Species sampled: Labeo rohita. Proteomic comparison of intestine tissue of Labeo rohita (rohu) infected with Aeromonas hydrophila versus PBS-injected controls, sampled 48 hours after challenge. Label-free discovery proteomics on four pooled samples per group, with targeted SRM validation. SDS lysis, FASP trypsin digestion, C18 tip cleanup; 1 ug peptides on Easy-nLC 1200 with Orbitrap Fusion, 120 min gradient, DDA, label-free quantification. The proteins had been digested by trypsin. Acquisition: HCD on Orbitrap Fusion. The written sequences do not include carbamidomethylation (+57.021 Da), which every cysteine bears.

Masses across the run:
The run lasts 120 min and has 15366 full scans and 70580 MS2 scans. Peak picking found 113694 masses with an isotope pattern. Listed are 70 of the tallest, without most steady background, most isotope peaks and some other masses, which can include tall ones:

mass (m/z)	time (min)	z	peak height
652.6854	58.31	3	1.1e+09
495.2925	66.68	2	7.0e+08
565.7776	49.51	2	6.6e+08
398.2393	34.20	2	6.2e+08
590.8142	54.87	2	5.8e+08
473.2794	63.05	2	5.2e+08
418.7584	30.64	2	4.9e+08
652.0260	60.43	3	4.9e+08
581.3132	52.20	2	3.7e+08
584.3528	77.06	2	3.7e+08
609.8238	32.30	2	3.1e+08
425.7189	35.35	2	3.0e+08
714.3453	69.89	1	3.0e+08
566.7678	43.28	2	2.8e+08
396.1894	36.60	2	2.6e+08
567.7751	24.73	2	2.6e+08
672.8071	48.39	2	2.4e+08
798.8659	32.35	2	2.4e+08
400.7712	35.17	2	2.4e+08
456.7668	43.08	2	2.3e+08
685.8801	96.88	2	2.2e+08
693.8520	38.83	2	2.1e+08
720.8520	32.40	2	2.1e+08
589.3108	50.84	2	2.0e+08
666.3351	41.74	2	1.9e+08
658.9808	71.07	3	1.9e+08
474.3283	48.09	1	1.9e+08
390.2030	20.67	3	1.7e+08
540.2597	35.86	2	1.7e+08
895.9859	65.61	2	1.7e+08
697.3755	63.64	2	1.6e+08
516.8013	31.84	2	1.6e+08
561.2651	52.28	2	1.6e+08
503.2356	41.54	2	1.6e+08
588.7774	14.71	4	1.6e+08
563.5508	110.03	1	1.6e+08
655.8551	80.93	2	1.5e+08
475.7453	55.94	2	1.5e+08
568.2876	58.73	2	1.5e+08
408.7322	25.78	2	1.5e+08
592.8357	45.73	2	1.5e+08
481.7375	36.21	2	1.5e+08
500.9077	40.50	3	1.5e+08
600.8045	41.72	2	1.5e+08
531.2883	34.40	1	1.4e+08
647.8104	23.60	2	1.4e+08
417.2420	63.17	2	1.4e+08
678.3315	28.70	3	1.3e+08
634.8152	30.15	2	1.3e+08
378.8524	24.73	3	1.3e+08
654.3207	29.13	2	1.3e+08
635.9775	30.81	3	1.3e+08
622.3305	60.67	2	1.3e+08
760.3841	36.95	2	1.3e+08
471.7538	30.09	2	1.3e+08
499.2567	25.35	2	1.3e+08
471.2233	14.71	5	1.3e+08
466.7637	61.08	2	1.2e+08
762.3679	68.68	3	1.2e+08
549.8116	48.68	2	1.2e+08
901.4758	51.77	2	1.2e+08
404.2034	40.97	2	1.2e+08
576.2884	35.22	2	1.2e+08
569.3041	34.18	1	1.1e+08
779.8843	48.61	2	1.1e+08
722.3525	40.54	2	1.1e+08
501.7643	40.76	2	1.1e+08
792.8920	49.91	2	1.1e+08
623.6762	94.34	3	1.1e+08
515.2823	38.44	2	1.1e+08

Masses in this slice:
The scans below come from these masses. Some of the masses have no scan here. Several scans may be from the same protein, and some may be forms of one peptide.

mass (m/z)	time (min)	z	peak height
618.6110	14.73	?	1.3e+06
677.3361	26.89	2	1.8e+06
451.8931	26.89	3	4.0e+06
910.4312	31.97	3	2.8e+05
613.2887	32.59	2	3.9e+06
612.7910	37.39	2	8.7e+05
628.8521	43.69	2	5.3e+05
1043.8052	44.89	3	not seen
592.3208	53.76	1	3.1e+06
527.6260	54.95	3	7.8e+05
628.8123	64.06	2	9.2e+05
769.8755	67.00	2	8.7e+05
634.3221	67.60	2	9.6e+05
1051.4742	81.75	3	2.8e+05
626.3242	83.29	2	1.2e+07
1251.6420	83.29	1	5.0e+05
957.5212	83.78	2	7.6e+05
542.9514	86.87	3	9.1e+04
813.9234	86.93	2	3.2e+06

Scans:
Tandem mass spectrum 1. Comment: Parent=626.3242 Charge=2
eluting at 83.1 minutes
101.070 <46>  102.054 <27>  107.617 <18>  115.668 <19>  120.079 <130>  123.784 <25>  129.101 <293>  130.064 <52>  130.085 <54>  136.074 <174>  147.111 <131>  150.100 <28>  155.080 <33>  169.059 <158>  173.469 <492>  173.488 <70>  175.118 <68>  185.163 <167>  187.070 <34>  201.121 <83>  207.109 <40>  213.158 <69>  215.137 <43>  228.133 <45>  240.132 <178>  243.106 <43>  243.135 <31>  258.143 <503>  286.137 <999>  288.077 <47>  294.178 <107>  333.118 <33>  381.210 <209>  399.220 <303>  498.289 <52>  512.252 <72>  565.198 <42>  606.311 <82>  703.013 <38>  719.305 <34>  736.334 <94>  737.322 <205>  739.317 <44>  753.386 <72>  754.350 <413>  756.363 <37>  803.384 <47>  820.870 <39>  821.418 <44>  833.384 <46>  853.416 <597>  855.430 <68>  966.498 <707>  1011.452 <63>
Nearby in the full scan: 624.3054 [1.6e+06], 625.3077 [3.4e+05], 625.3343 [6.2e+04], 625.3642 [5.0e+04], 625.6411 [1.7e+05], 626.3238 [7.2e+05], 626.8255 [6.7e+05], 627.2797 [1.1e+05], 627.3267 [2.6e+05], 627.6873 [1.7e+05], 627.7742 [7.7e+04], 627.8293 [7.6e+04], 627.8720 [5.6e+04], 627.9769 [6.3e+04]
Identified fragments:
286.137,b3
966.498,y8
853.416,y7
258.143,a3
754.350,y6
399.220,b4
129.101,y1-H2O
381.210,y3
737.322,y6-NH3
185.163,internal VL-CO
169.059,b2-H2O
147.111,y1
120.079,immonium F
294.178,y2
736.334,y6-H2O
512.252,y4
213.158,internal VL
130.085,y1-NH3
498.289,b5
101.070,immonium Q
228.133,internal VQ
243.106,internal QN
187.070,b2
333.118,internal NMS
102.054,a1
Proposed peptide: [+42.0106]-SGVLVQNMSFK
Probability: 0.99
Source protein: Galectin (ROHU_005675, A0A498N1I5)

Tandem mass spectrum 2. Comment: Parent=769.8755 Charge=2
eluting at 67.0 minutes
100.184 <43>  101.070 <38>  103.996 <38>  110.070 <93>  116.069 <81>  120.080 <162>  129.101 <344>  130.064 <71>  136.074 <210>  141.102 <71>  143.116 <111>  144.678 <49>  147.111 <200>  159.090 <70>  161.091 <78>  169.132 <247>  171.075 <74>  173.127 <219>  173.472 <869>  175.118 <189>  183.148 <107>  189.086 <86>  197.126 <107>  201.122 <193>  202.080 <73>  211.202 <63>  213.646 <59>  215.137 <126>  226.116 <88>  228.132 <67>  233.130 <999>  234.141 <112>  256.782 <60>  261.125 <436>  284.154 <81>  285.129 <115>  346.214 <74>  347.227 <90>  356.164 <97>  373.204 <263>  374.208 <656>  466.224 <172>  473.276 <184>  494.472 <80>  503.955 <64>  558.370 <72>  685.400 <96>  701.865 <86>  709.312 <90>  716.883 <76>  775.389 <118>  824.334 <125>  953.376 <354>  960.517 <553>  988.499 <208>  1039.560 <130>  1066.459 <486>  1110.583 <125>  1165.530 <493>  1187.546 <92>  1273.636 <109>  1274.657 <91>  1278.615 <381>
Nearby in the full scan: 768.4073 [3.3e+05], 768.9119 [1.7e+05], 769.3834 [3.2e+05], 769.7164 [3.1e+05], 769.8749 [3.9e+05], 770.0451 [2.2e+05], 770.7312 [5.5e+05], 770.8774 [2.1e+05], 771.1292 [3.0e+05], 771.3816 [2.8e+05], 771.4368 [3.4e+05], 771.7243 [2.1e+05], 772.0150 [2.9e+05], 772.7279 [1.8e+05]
Identified fragments:
233.130,a2
374.208,b3
1165.530,y10
1066.459,y9
261.125,b2
1278.615,y11
953.376,y8
129.101,y1-H2O
147.111,y1
473.276,b4
466.224,y4
120.080,immonium F
824.334,y7
197.126,b2-CH4SO
709.312,y6
346.214,a3
101.070,immonium Q
Proposed peptide: M[+15.9949]IIVIEDQDGFDK
Probability: 0.99
Source protein: von Willebrand factor A domain-containing 7-like protein (ROHU_035706, A0A498LD80)

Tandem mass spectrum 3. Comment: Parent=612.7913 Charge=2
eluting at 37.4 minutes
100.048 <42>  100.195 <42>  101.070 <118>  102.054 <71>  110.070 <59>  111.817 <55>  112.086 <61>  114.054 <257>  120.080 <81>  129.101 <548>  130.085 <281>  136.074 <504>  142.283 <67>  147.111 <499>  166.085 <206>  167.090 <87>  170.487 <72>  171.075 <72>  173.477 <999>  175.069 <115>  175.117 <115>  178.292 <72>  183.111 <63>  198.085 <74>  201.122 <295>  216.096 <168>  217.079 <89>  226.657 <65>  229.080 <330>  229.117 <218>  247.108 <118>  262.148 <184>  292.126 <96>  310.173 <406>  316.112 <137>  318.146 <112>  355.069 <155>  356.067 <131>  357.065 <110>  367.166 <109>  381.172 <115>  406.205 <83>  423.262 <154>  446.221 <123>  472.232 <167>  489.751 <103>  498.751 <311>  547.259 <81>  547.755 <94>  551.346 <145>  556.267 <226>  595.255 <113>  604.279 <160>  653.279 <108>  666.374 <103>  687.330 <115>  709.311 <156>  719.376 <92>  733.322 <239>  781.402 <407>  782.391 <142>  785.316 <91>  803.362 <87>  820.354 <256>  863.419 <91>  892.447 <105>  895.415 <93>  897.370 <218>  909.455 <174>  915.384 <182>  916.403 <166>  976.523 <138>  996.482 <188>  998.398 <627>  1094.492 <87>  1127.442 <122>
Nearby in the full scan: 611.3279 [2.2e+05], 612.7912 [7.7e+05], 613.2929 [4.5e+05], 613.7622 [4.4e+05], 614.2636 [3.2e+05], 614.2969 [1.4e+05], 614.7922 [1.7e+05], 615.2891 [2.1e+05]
Identified fragments:
129.101,y1-H2O
136.074,immonium Y
147.111,y1
781.402,y6
310.173,y2
229.080,b2
498.751,y8++
130.085,y1-NH3
114.054,b1
556.267,y9++
897.370,b8-H2O
996.482,y8
915.384,b8
909.455,y7
472.232,internal DDKL
604.279,precursor-NH3++
423.262,y3
551.346,y4
316.112,b3
446.221,y7-H2O++
101.070,immonium Q
892.447,y7-NH3
489.751,y8-H2O++
666.374,y5
547.755,y9-NH3++
1094.492,y9-NH3
547.259,y9-H2O++
Proposed peptide: [+42.0106]-ADSQDDKLYK
Probability: 0.99
Source protein: Poly [ADP-ribose] polymerase 1 (ROHU_023075, A0A498MS25)

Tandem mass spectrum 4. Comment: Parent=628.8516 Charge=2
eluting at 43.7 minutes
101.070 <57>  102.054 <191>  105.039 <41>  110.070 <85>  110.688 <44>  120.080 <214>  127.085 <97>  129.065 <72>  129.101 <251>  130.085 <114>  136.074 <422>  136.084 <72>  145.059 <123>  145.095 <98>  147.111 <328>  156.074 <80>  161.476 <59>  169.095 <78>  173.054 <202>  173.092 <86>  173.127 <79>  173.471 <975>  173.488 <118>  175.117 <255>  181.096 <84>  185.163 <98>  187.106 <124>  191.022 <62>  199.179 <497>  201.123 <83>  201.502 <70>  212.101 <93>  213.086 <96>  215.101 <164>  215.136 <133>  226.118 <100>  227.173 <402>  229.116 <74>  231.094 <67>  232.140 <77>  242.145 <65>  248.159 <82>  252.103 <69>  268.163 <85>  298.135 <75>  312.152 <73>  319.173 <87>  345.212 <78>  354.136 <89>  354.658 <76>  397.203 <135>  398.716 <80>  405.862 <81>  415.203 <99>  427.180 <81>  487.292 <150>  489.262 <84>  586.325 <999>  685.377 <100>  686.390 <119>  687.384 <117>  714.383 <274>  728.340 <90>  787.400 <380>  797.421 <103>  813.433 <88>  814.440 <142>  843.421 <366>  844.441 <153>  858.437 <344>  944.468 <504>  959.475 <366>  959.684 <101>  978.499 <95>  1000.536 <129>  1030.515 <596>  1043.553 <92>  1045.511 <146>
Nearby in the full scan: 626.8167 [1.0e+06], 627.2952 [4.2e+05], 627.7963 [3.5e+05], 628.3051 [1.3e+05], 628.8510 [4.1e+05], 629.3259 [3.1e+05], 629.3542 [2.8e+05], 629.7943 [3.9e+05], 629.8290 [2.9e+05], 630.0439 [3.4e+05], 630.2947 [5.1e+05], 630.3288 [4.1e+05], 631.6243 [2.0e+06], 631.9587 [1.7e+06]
Identified fragments:
1030.515,y10
199.179,a2
227.173,b2
787.400,y7
959.475,y9
858.437,y8
175.117,y1
487.292,y4
101.070,immonium Q
Proposed peptide: LLATAGQDNVVR
Probability: 0.99
Source protein: WD repeat-containing protein 44 (H4Q32_002807, A0ABQ8MP07)
Apparently also in the isolation window: VDVTEQPGLSGR/2 at m/z 629.33, with b2 215.101, y2 232.140, y6 586.325, y7 714.383, y8 843.421, y9 944.468

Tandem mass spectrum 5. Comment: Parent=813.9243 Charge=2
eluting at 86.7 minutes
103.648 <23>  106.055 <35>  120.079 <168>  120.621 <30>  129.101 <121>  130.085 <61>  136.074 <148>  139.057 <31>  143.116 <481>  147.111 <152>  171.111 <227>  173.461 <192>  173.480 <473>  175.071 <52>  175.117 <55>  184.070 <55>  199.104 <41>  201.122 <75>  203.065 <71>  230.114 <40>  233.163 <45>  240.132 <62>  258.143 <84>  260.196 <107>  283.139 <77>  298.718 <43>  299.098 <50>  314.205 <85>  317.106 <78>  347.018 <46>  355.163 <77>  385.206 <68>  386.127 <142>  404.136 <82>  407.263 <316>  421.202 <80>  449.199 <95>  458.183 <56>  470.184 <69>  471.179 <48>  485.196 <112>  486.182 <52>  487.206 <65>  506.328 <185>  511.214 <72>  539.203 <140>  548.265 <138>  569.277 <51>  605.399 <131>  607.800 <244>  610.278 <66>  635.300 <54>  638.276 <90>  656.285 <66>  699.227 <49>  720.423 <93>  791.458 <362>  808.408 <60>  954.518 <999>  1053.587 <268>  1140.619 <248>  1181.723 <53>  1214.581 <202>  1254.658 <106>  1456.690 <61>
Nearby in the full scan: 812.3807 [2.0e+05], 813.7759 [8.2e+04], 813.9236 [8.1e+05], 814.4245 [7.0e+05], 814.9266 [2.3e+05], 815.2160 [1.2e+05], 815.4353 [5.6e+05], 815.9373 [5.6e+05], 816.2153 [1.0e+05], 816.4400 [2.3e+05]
Identified fragments:
954.518,y8
143.116,a2
791.458,y7
407.263,y3
1053.587,y9
1140.619,y10
171.111,b2
506.328,y4
120.079,immonium F
147.111,y1
136.074,immonium Y
605.399,y5
129.101,y1-H2O
260.196,y2
1254.658,y11
449.199,internal VYAD
720.423,y6
258.143,b3
404.136,internal SDNS
421.202,internal SVYA
317.106,internal SDN
355.163,b4-H2O
201.122,internal LS
203.065,internal SD
470.184,b5-NH3
385.206,internal ADVV
656.285,b7-NH3
487.206,b5
240.132,b3-H2O
130.085,y1-NH3
175.071,internal SD-CO
299.098,internal SDN-H2O
Proposed peptide: GLSDNSVYADVVFLK
Probability: 0.99
Source protein: von Willebrand factor A domain-containing 7-like protein (ROHU_035706, A0A498LD80)

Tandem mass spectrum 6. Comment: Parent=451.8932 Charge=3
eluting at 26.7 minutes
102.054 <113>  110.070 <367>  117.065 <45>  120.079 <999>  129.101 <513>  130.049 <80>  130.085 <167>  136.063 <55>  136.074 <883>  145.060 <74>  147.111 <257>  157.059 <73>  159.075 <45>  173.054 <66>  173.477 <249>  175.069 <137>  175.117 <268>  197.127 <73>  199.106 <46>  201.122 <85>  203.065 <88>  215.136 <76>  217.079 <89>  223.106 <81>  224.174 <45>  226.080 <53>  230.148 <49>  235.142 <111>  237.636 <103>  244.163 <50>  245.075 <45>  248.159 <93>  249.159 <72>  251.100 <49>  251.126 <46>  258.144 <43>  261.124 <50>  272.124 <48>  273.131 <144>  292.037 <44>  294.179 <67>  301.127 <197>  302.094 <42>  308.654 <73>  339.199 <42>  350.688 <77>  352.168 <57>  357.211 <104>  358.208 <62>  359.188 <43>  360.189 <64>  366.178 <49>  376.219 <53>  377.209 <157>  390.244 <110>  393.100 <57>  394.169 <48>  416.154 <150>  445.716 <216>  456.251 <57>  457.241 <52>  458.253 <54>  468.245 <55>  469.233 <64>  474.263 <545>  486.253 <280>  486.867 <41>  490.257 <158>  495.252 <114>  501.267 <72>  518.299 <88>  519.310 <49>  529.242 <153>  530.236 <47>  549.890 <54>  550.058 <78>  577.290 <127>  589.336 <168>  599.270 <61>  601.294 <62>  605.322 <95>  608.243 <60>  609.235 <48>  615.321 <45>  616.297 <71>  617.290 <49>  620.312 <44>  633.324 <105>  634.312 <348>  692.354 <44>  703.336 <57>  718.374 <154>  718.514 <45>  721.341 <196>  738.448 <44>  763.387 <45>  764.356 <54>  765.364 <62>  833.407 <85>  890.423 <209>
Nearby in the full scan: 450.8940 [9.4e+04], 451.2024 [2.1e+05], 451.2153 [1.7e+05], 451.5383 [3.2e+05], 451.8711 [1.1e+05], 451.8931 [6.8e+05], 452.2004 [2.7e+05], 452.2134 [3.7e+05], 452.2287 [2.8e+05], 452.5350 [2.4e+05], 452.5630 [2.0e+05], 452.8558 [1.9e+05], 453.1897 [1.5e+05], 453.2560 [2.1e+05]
Identified fragments:
120.079,immonium F
129.101,y1-H2O
634.312,y6
486.253,b4
147.111,y1
721.341,y7
130.085,y1-NH3
490.257,y4
577.290,y5
102.054,immonium E
633.324,b5
357.211,b3
605.322,a5
248.159,y2
308.654,b5-NH3++
616.297,b5-NH3
469.233,b4-NH3
358.208,y3-H2O
703.336,b6-NH3
352.168,b6-NH3++
468.245,b4-H2O
376.219,y3
617.290,y6-NH3
230.148,y2-H2O
224.174,b2-H2O
359.188,y3-NH3
339.199,b3-H2O
Proposed peptide: KLDEFSGSNQTK
Probability: 0.99
Source protein: von Willebrand factor A domain-containing 7-like protein (ROHU_035706, A0A498LD80)

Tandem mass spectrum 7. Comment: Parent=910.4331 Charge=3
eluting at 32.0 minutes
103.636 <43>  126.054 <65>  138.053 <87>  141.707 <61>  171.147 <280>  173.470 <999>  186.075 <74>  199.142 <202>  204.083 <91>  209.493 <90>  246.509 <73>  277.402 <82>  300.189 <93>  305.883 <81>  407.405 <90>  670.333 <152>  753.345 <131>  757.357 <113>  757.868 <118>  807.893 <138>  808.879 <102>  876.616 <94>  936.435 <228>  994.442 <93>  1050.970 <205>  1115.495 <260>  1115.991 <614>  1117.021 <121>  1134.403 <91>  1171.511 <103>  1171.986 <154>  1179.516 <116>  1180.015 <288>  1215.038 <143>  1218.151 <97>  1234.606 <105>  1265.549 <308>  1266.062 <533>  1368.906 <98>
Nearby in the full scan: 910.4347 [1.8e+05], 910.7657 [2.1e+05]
Identified fragments:
1115.991,y21++ iso1
1265.549,y24++
1180.015,y22++ iso1
171.147,a2
1115.495,y21++
936.435,y18++
1050.970,y20++
199.142,b2
670.333,y13++
1215.038,y23++
807.893,y16++
1179.516,y22++
757.357,y15++
300.189,b3
Proposed peptide: VVTAQENDEQTSSPSGSETAGPQRPR as its M+1 isotope
Probability: 0.90
Source protein: WD repeat-containing protein 44 (H4Q32_002807, A0ABQ8MP07)

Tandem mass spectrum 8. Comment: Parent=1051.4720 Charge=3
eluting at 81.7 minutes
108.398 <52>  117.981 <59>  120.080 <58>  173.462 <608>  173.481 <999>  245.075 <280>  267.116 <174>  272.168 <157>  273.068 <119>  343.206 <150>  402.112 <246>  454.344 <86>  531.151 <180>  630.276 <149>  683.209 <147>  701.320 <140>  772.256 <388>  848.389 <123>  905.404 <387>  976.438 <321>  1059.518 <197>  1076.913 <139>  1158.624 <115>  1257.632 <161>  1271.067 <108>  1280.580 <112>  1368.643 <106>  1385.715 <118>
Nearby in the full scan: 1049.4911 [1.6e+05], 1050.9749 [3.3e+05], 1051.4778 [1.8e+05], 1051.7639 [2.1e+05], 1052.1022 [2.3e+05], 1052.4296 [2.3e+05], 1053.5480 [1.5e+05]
Identified fragments: no ion series assigned
Proposed peptide: unidentified

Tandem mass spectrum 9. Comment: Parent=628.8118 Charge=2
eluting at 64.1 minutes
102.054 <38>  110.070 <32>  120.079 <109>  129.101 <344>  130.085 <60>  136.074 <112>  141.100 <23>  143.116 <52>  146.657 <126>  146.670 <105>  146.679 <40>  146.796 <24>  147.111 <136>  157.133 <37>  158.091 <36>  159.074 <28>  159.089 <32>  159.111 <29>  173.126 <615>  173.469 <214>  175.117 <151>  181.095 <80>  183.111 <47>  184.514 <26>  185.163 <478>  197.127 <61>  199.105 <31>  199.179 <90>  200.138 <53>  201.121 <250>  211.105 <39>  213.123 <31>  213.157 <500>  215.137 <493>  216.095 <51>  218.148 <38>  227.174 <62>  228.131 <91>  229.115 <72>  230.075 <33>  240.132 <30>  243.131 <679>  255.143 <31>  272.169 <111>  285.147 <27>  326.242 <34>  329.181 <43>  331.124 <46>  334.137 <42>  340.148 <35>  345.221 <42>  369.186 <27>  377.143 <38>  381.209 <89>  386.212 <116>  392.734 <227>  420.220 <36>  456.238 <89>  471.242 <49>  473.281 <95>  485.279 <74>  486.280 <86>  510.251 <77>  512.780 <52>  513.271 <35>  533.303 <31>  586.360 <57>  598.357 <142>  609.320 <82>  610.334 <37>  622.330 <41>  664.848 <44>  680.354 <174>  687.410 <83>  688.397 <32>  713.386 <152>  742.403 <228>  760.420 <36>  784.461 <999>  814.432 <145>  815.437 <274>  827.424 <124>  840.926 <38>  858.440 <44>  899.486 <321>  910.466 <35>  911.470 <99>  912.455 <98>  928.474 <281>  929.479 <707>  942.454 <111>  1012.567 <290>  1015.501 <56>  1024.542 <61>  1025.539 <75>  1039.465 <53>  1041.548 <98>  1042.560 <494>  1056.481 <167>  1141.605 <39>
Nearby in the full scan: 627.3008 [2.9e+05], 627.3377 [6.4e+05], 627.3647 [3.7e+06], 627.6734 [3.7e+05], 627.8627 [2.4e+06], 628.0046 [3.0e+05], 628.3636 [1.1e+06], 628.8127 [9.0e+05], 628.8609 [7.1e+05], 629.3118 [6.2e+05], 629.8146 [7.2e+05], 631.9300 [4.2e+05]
Identified fragments:
173.126,a2
129.101,y1-H2O
201.121,b2
680.354,y6
1056.481,y9
147.111,y1
827.424,y7
136.074,immonium Y
942.454,y8
120.079,immonium F
381.209,y3
609.320,y5
510.251,y4
130.085,y1-NH3
200.138,y2-H2O
1039.465,b9
183.111,b2-H2O
102.054,immonium E
218.148,y2
Proposed peptide: SLNDFAVEYAK
Probability: 0.99
Source protein: Poly [ADP-ribose] polymerase 1 (ROHU_023075, A0A498MS25)
Apparently also in the isolation window: VLINTDLVNPR/2 at m/z 627.37, with y1 175.117, b2 213.157, y2 272.169, b3 326.242, y3 386.212, y4 485.279, y5 598.357, y6 713.386, y7 814.432, y8 928.474

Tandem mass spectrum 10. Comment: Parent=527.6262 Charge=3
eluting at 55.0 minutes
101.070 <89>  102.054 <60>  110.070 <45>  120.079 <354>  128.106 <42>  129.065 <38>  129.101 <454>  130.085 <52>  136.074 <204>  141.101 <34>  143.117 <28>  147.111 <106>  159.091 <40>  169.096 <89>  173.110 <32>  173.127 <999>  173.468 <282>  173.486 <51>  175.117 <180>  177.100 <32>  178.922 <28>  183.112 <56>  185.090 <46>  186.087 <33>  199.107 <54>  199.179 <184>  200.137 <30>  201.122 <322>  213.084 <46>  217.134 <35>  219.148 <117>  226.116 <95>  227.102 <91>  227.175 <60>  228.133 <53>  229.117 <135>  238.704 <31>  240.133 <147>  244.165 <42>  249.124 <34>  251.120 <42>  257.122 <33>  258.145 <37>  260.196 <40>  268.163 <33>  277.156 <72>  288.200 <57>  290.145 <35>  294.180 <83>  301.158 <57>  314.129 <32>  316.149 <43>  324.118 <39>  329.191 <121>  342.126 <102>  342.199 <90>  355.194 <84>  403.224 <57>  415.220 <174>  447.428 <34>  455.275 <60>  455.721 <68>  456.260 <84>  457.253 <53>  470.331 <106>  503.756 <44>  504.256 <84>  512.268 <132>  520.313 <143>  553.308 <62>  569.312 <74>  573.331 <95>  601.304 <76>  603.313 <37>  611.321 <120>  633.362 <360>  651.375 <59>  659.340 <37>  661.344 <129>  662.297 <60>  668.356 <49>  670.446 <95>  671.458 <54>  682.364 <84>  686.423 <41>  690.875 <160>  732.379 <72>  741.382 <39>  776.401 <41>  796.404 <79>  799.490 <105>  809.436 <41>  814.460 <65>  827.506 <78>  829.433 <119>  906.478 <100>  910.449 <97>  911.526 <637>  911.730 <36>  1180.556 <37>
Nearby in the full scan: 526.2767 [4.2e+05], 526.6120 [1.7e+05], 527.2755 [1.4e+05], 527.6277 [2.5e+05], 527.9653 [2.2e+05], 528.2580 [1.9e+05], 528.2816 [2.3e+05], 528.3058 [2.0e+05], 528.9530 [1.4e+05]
Identified fragments:
173.127,a2
911.526,y8
633.362,y11++
201.122,b2
175.117,y1
690.875,y12++
520.313,y9++
342.126,internal DPE
573.331,y5
342.199,internal LID
101.070,immonium Q
456.260,y8++
355.194,internal PEK
682.364,y12-NH3++
102.054,immonium E
403.224,y3
183.112,b2-H2O
316.149,b3
686.423,y6
324.118,internal DPE-H2O
290.145,y2
Proposed peptide: TVDPEKPQLGLIDR
Probability: 0.99
Source protein: Poly [ADP-ribose] polymerase 1 (ROHU_023075, A0A498MS25)

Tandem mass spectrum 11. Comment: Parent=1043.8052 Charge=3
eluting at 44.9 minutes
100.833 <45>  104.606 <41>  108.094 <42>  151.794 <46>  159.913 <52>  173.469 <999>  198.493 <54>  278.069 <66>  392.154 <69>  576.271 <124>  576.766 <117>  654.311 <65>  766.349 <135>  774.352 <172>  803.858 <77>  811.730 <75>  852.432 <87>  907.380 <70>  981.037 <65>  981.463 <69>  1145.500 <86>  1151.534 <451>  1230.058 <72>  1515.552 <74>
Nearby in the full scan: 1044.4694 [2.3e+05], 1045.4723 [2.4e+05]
Identified fragments: no ion series assigned
Proposed peptide: no confident match

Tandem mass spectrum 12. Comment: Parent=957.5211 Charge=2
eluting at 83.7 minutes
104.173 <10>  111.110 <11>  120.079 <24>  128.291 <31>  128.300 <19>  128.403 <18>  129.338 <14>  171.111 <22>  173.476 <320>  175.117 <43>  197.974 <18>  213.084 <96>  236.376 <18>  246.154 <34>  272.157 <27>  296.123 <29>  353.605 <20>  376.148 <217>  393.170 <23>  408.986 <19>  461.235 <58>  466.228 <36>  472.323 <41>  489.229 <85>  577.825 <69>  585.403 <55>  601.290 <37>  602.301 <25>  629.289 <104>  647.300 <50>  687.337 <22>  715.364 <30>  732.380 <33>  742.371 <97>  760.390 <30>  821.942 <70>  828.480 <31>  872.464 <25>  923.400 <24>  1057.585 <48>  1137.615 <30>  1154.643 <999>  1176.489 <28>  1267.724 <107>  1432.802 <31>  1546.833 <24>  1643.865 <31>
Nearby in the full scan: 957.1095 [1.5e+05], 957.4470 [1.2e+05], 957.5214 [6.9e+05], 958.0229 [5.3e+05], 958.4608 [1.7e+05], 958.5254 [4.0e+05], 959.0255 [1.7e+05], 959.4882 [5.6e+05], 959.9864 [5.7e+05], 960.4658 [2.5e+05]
Identified fragments:
1154.643,y10
376.148,internal PDY
1267.724,y11
629.289,b6-H2O
742.371,b7-H2O
213.084,internal PD
489.229,internal PDYL
821.942,y14++
577.825,y10++
585.403,y5
647.300,b6
1057.585,y9
175.117,y1
472.323,y4
466.228,b5-H2O
246.154,y2
828.480,y7
760.390,b7
1137.615,y10-NH3
272.157,b3
872.464,y15++
171.111,b2
Proposed peptide: LGTPDYLPTQQDILLAR
Probability: 0.99
Source protein: Guanine nucleotide-binding subunit alpha-13 (ROHU_015836, A0A498NM83)

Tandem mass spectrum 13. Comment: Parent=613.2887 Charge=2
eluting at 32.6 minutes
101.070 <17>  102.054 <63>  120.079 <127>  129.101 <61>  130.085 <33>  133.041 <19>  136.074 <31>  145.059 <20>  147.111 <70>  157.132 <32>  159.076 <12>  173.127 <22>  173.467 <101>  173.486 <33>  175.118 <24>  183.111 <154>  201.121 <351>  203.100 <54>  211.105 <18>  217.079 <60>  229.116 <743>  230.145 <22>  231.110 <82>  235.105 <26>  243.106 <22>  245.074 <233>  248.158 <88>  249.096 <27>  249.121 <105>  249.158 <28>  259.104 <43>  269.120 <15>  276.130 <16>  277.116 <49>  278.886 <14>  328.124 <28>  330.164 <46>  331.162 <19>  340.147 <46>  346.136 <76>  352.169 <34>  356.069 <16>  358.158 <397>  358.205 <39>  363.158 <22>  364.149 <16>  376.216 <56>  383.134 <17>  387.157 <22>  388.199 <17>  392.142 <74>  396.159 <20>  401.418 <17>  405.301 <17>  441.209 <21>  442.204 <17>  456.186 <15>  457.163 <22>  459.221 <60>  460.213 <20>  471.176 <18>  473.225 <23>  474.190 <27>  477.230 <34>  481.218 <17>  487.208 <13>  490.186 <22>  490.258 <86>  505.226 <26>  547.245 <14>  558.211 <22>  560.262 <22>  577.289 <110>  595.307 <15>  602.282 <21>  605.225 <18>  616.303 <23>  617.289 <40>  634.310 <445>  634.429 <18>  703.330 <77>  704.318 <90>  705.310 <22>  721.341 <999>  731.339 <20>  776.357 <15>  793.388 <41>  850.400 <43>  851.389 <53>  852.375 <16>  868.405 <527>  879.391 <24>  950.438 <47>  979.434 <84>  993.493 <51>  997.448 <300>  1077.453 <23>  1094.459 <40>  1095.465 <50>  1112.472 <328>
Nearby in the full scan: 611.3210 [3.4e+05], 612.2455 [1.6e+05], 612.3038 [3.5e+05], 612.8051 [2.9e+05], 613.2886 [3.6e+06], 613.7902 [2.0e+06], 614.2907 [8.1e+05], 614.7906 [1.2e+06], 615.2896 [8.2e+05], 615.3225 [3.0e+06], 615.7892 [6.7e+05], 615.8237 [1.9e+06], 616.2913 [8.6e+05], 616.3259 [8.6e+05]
Compared with scan 6, the neutral mass is about 128.09 Da lighter. Recurring here: scan 6's y1, y2, y3, y4, y5, y6 and y7. Moved by the same mass: scan 6's b3 to 229.116 (b2 here), b4 to 358.158 (b3 here), b5 to 505.226 (b4 here).
Identified fragments:
721.341,y7
229.116,b2
868.405,y8
634.310,y6
358.158,b3
201.121,a2
1112.472,y10
997.448,y9
245.074,internal DE
120.079,immonium F
577.289,y5
249.121,internal EF-CO
704.318,y7-NH3
248.158,y2
490.258,y4
979.434,y9-H2O
703.330,y7-H2O
346.136,internal EFS-H2O
392.142,internal DEF
147.111,y1
102.054,immonium E
129.101,y1-H2O
217.079,internal DE-CO
376.216,y3
851.389,y8-NH3
1095.465,y10-H2O iso1
277.116,internal EF
340.147,b3-H2O
330.164,a3
850.400,y8-H2O
259.104,internal EF-H2O
1094.459,y10-H2O
617.289,y6-NH3
358.205,y3-H2O
477.230,a4
352.169,y7-H2O++
130.085,y1-NH3
505.226,b4
235.105,internal FS
616.303,y6-H2O
387.157,internal GSNQ
230.145,y2-H2O
560.262,y5-NH3
243.106,internal NQ
145.059,internal SG
211.105,b2-H2O
101.070,immonium Q
364.149,internal EFS
Proposed peptide: LDEFSGSNQTK
Probability: 0.99
Source protein: von Willebrand factor A domain-containing 7-like protein (ROHU_035706, A0A498LD80)

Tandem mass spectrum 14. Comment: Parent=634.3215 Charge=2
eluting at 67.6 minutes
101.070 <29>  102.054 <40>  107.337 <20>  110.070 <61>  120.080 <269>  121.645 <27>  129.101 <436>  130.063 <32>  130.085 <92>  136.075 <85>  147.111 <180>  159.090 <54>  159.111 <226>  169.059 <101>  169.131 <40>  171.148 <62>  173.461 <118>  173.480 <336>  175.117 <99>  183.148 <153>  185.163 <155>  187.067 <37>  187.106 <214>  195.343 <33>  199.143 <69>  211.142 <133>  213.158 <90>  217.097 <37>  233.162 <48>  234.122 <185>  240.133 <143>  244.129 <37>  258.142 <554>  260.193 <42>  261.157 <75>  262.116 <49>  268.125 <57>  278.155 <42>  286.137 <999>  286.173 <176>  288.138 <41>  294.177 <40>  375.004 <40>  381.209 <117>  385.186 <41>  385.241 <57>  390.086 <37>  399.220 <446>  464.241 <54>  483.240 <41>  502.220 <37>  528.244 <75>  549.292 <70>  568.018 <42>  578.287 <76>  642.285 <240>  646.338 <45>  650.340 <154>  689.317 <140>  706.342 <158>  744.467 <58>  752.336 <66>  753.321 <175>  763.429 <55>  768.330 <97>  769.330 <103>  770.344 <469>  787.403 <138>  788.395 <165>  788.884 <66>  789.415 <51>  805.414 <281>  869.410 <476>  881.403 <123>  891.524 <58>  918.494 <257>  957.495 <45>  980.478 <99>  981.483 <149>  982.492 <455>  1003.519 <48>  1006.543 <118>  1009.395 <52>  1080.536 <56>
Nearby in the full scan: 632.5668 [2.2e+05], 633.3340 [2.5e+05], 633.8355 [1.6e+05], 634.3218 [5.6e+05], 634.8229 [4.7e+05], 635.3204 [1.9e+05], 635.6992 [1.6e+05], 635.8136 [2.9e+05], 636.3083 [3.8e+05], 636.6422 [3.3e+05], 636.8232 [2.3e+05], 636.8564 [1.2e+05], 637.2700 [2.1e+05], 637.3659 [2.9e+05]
Against scan 1, this peptide measures about 15.99 Da heavier. Recurring here: that scan's b2, b3, b4, y1, y2 and y3. Moved by the same mass: scan 1's y4 to 528.244, y6 to 770.344, y7 to 869.410, y8 to 982.492.
Identified fragments:
286.137,b3
258.142,a3
869.410,y7
770.344,y6
982.492,y8
399.220,b4
129.101,y1-H2O
805.414,y7-CH4SO
120.080,immonium F
918.494,y8-CH4SO
642.285,y5
147.111,y1
753.321,y6-NH3
706.342,y6-CH4SO
185.163,internal VL-CO
381.209,y3
169.059,b2-H2O
130.085,y1-NH3
213.158,internal VL
578.287,y5-CH4SO
528.244,y4
752.336,y6-H2O
268.125,b3-H2O
483.240,y8-NH3++
102.054,a1
294.177,y2
187.067,b2
101.070,immonium Q
Proposed peptide: [+42.0106]-SGVLVQNM[+15.9949]SFK
Probability: 0.99
Source protein: Galectin (ROHU_005675, A0A498N1I5)
Apparently also in the isolation window: SVVVLFNNDMK/2 at m/z 633.33, with b2 187.106, b3 286.173, b4 385.241, y6 768.330, y8 980.478

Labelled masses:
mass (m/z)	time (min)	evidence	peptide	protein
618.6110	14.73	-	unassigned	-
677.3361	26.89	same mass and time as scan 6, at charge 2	KLDEFSGSNQTK	von Willebrand factor A domain-containing 7-like protein (A0A498LD80)
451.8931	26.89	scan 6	KLDEFSGSNQTK	von Willebrand factor A domain-containing 7-like protein (A0A498LD80)
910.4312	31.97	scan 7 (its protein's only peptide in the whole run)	VVTAQENDEQTSSPSGSETAGPQRPR as its M+1 isotope	WD repeat-containing protein 44 (A0ABQ8MP07) (rests on one peptide)
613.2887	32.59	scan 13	LDEFSGSNQTK	von Willebrand factor A domain-containing 7-like protein (A0A498LD80)
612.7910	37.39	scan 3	[+42.0106]-ADSQDDKLYK	Poly [ADP-ribose] polymerase 1 (A0A498MS25)
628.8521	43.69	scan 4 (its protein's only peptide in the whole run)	LLATAGQDNVVR	WD repeat-containing protein 44 (A0ABQ8MP07) (rests on one peptide)
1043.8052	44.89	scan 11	unassigned	-
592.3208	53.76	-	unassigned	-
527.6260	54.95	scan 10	TVDPEKPQLGLIDR	Poly [ADP-ribose] polymerase 1 (A0A498MS25)
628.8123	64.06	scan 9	SLNDFAVEYAK	Poly [ADP-ribose] polymerase 1 (A0A498MS25)
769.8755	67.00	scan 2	M[+15.9949]IIVIEDQDGFDK	von Willebrand factor A domain-containing 7-like protein (A0A498LD80)
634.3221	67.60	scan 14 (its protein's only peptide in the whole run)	[+42.0106]-SGVLVQNM[+15.9949]SFK	Galectin (A0A498N1I5) (rests on one peptide)
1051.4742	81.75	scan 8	unassigned	-
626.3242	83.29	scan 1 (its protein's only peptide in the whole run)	[+42.0106]-SGVLVQNMSFK	Galectin (A0A498N1I5) (rests on one peptide)
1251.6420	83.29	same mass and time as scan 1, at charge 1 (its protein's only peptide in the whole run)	[+42.0106]-SGVLVQNMSFK	Galectin (A0A498N1I5) (rests on one peptide)
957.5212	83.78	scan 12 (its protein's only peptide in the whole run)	LGTPDYLPTQQDILLAR	Guanine nucleotide-binding subunit alpha-13 (A0A498NM83) (rests on one peptide)
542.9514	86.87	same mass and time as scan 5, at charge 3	GLSDNSVYADVVFLK	von Willebrand factor A domain-containing 7-like protein (A0A498LD80)
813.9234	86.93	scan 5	GLSDNSVYADVVFLK	von Willebrand factor A domain-containing 7-like protein (A0A498LD80)

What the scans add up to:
- Scans 2, 5, 6 and 13: 4 peptides of von Willebrand factor A domain-containing 7-like protein (ROHU_035706, A0A498LD80). These scans cover residues 1-13, 44-58 and 87-98 of its 3857 residues.
- Scans 3, 9 and 10: 3 peptides of Poly [ADP-ribose] polymerase 1 (ROHU_023075, A0A498MS25). These scans cover residues 2-11, 109-119 and 143-156 of its 206 residues.
- Scans 4 and 7: 2 peptides of WD repeat-containing protein 44 (H4Q32_002807, A0ABQ8MP07). These scans cover residues 319-344 and 528-539 of its 978 residues.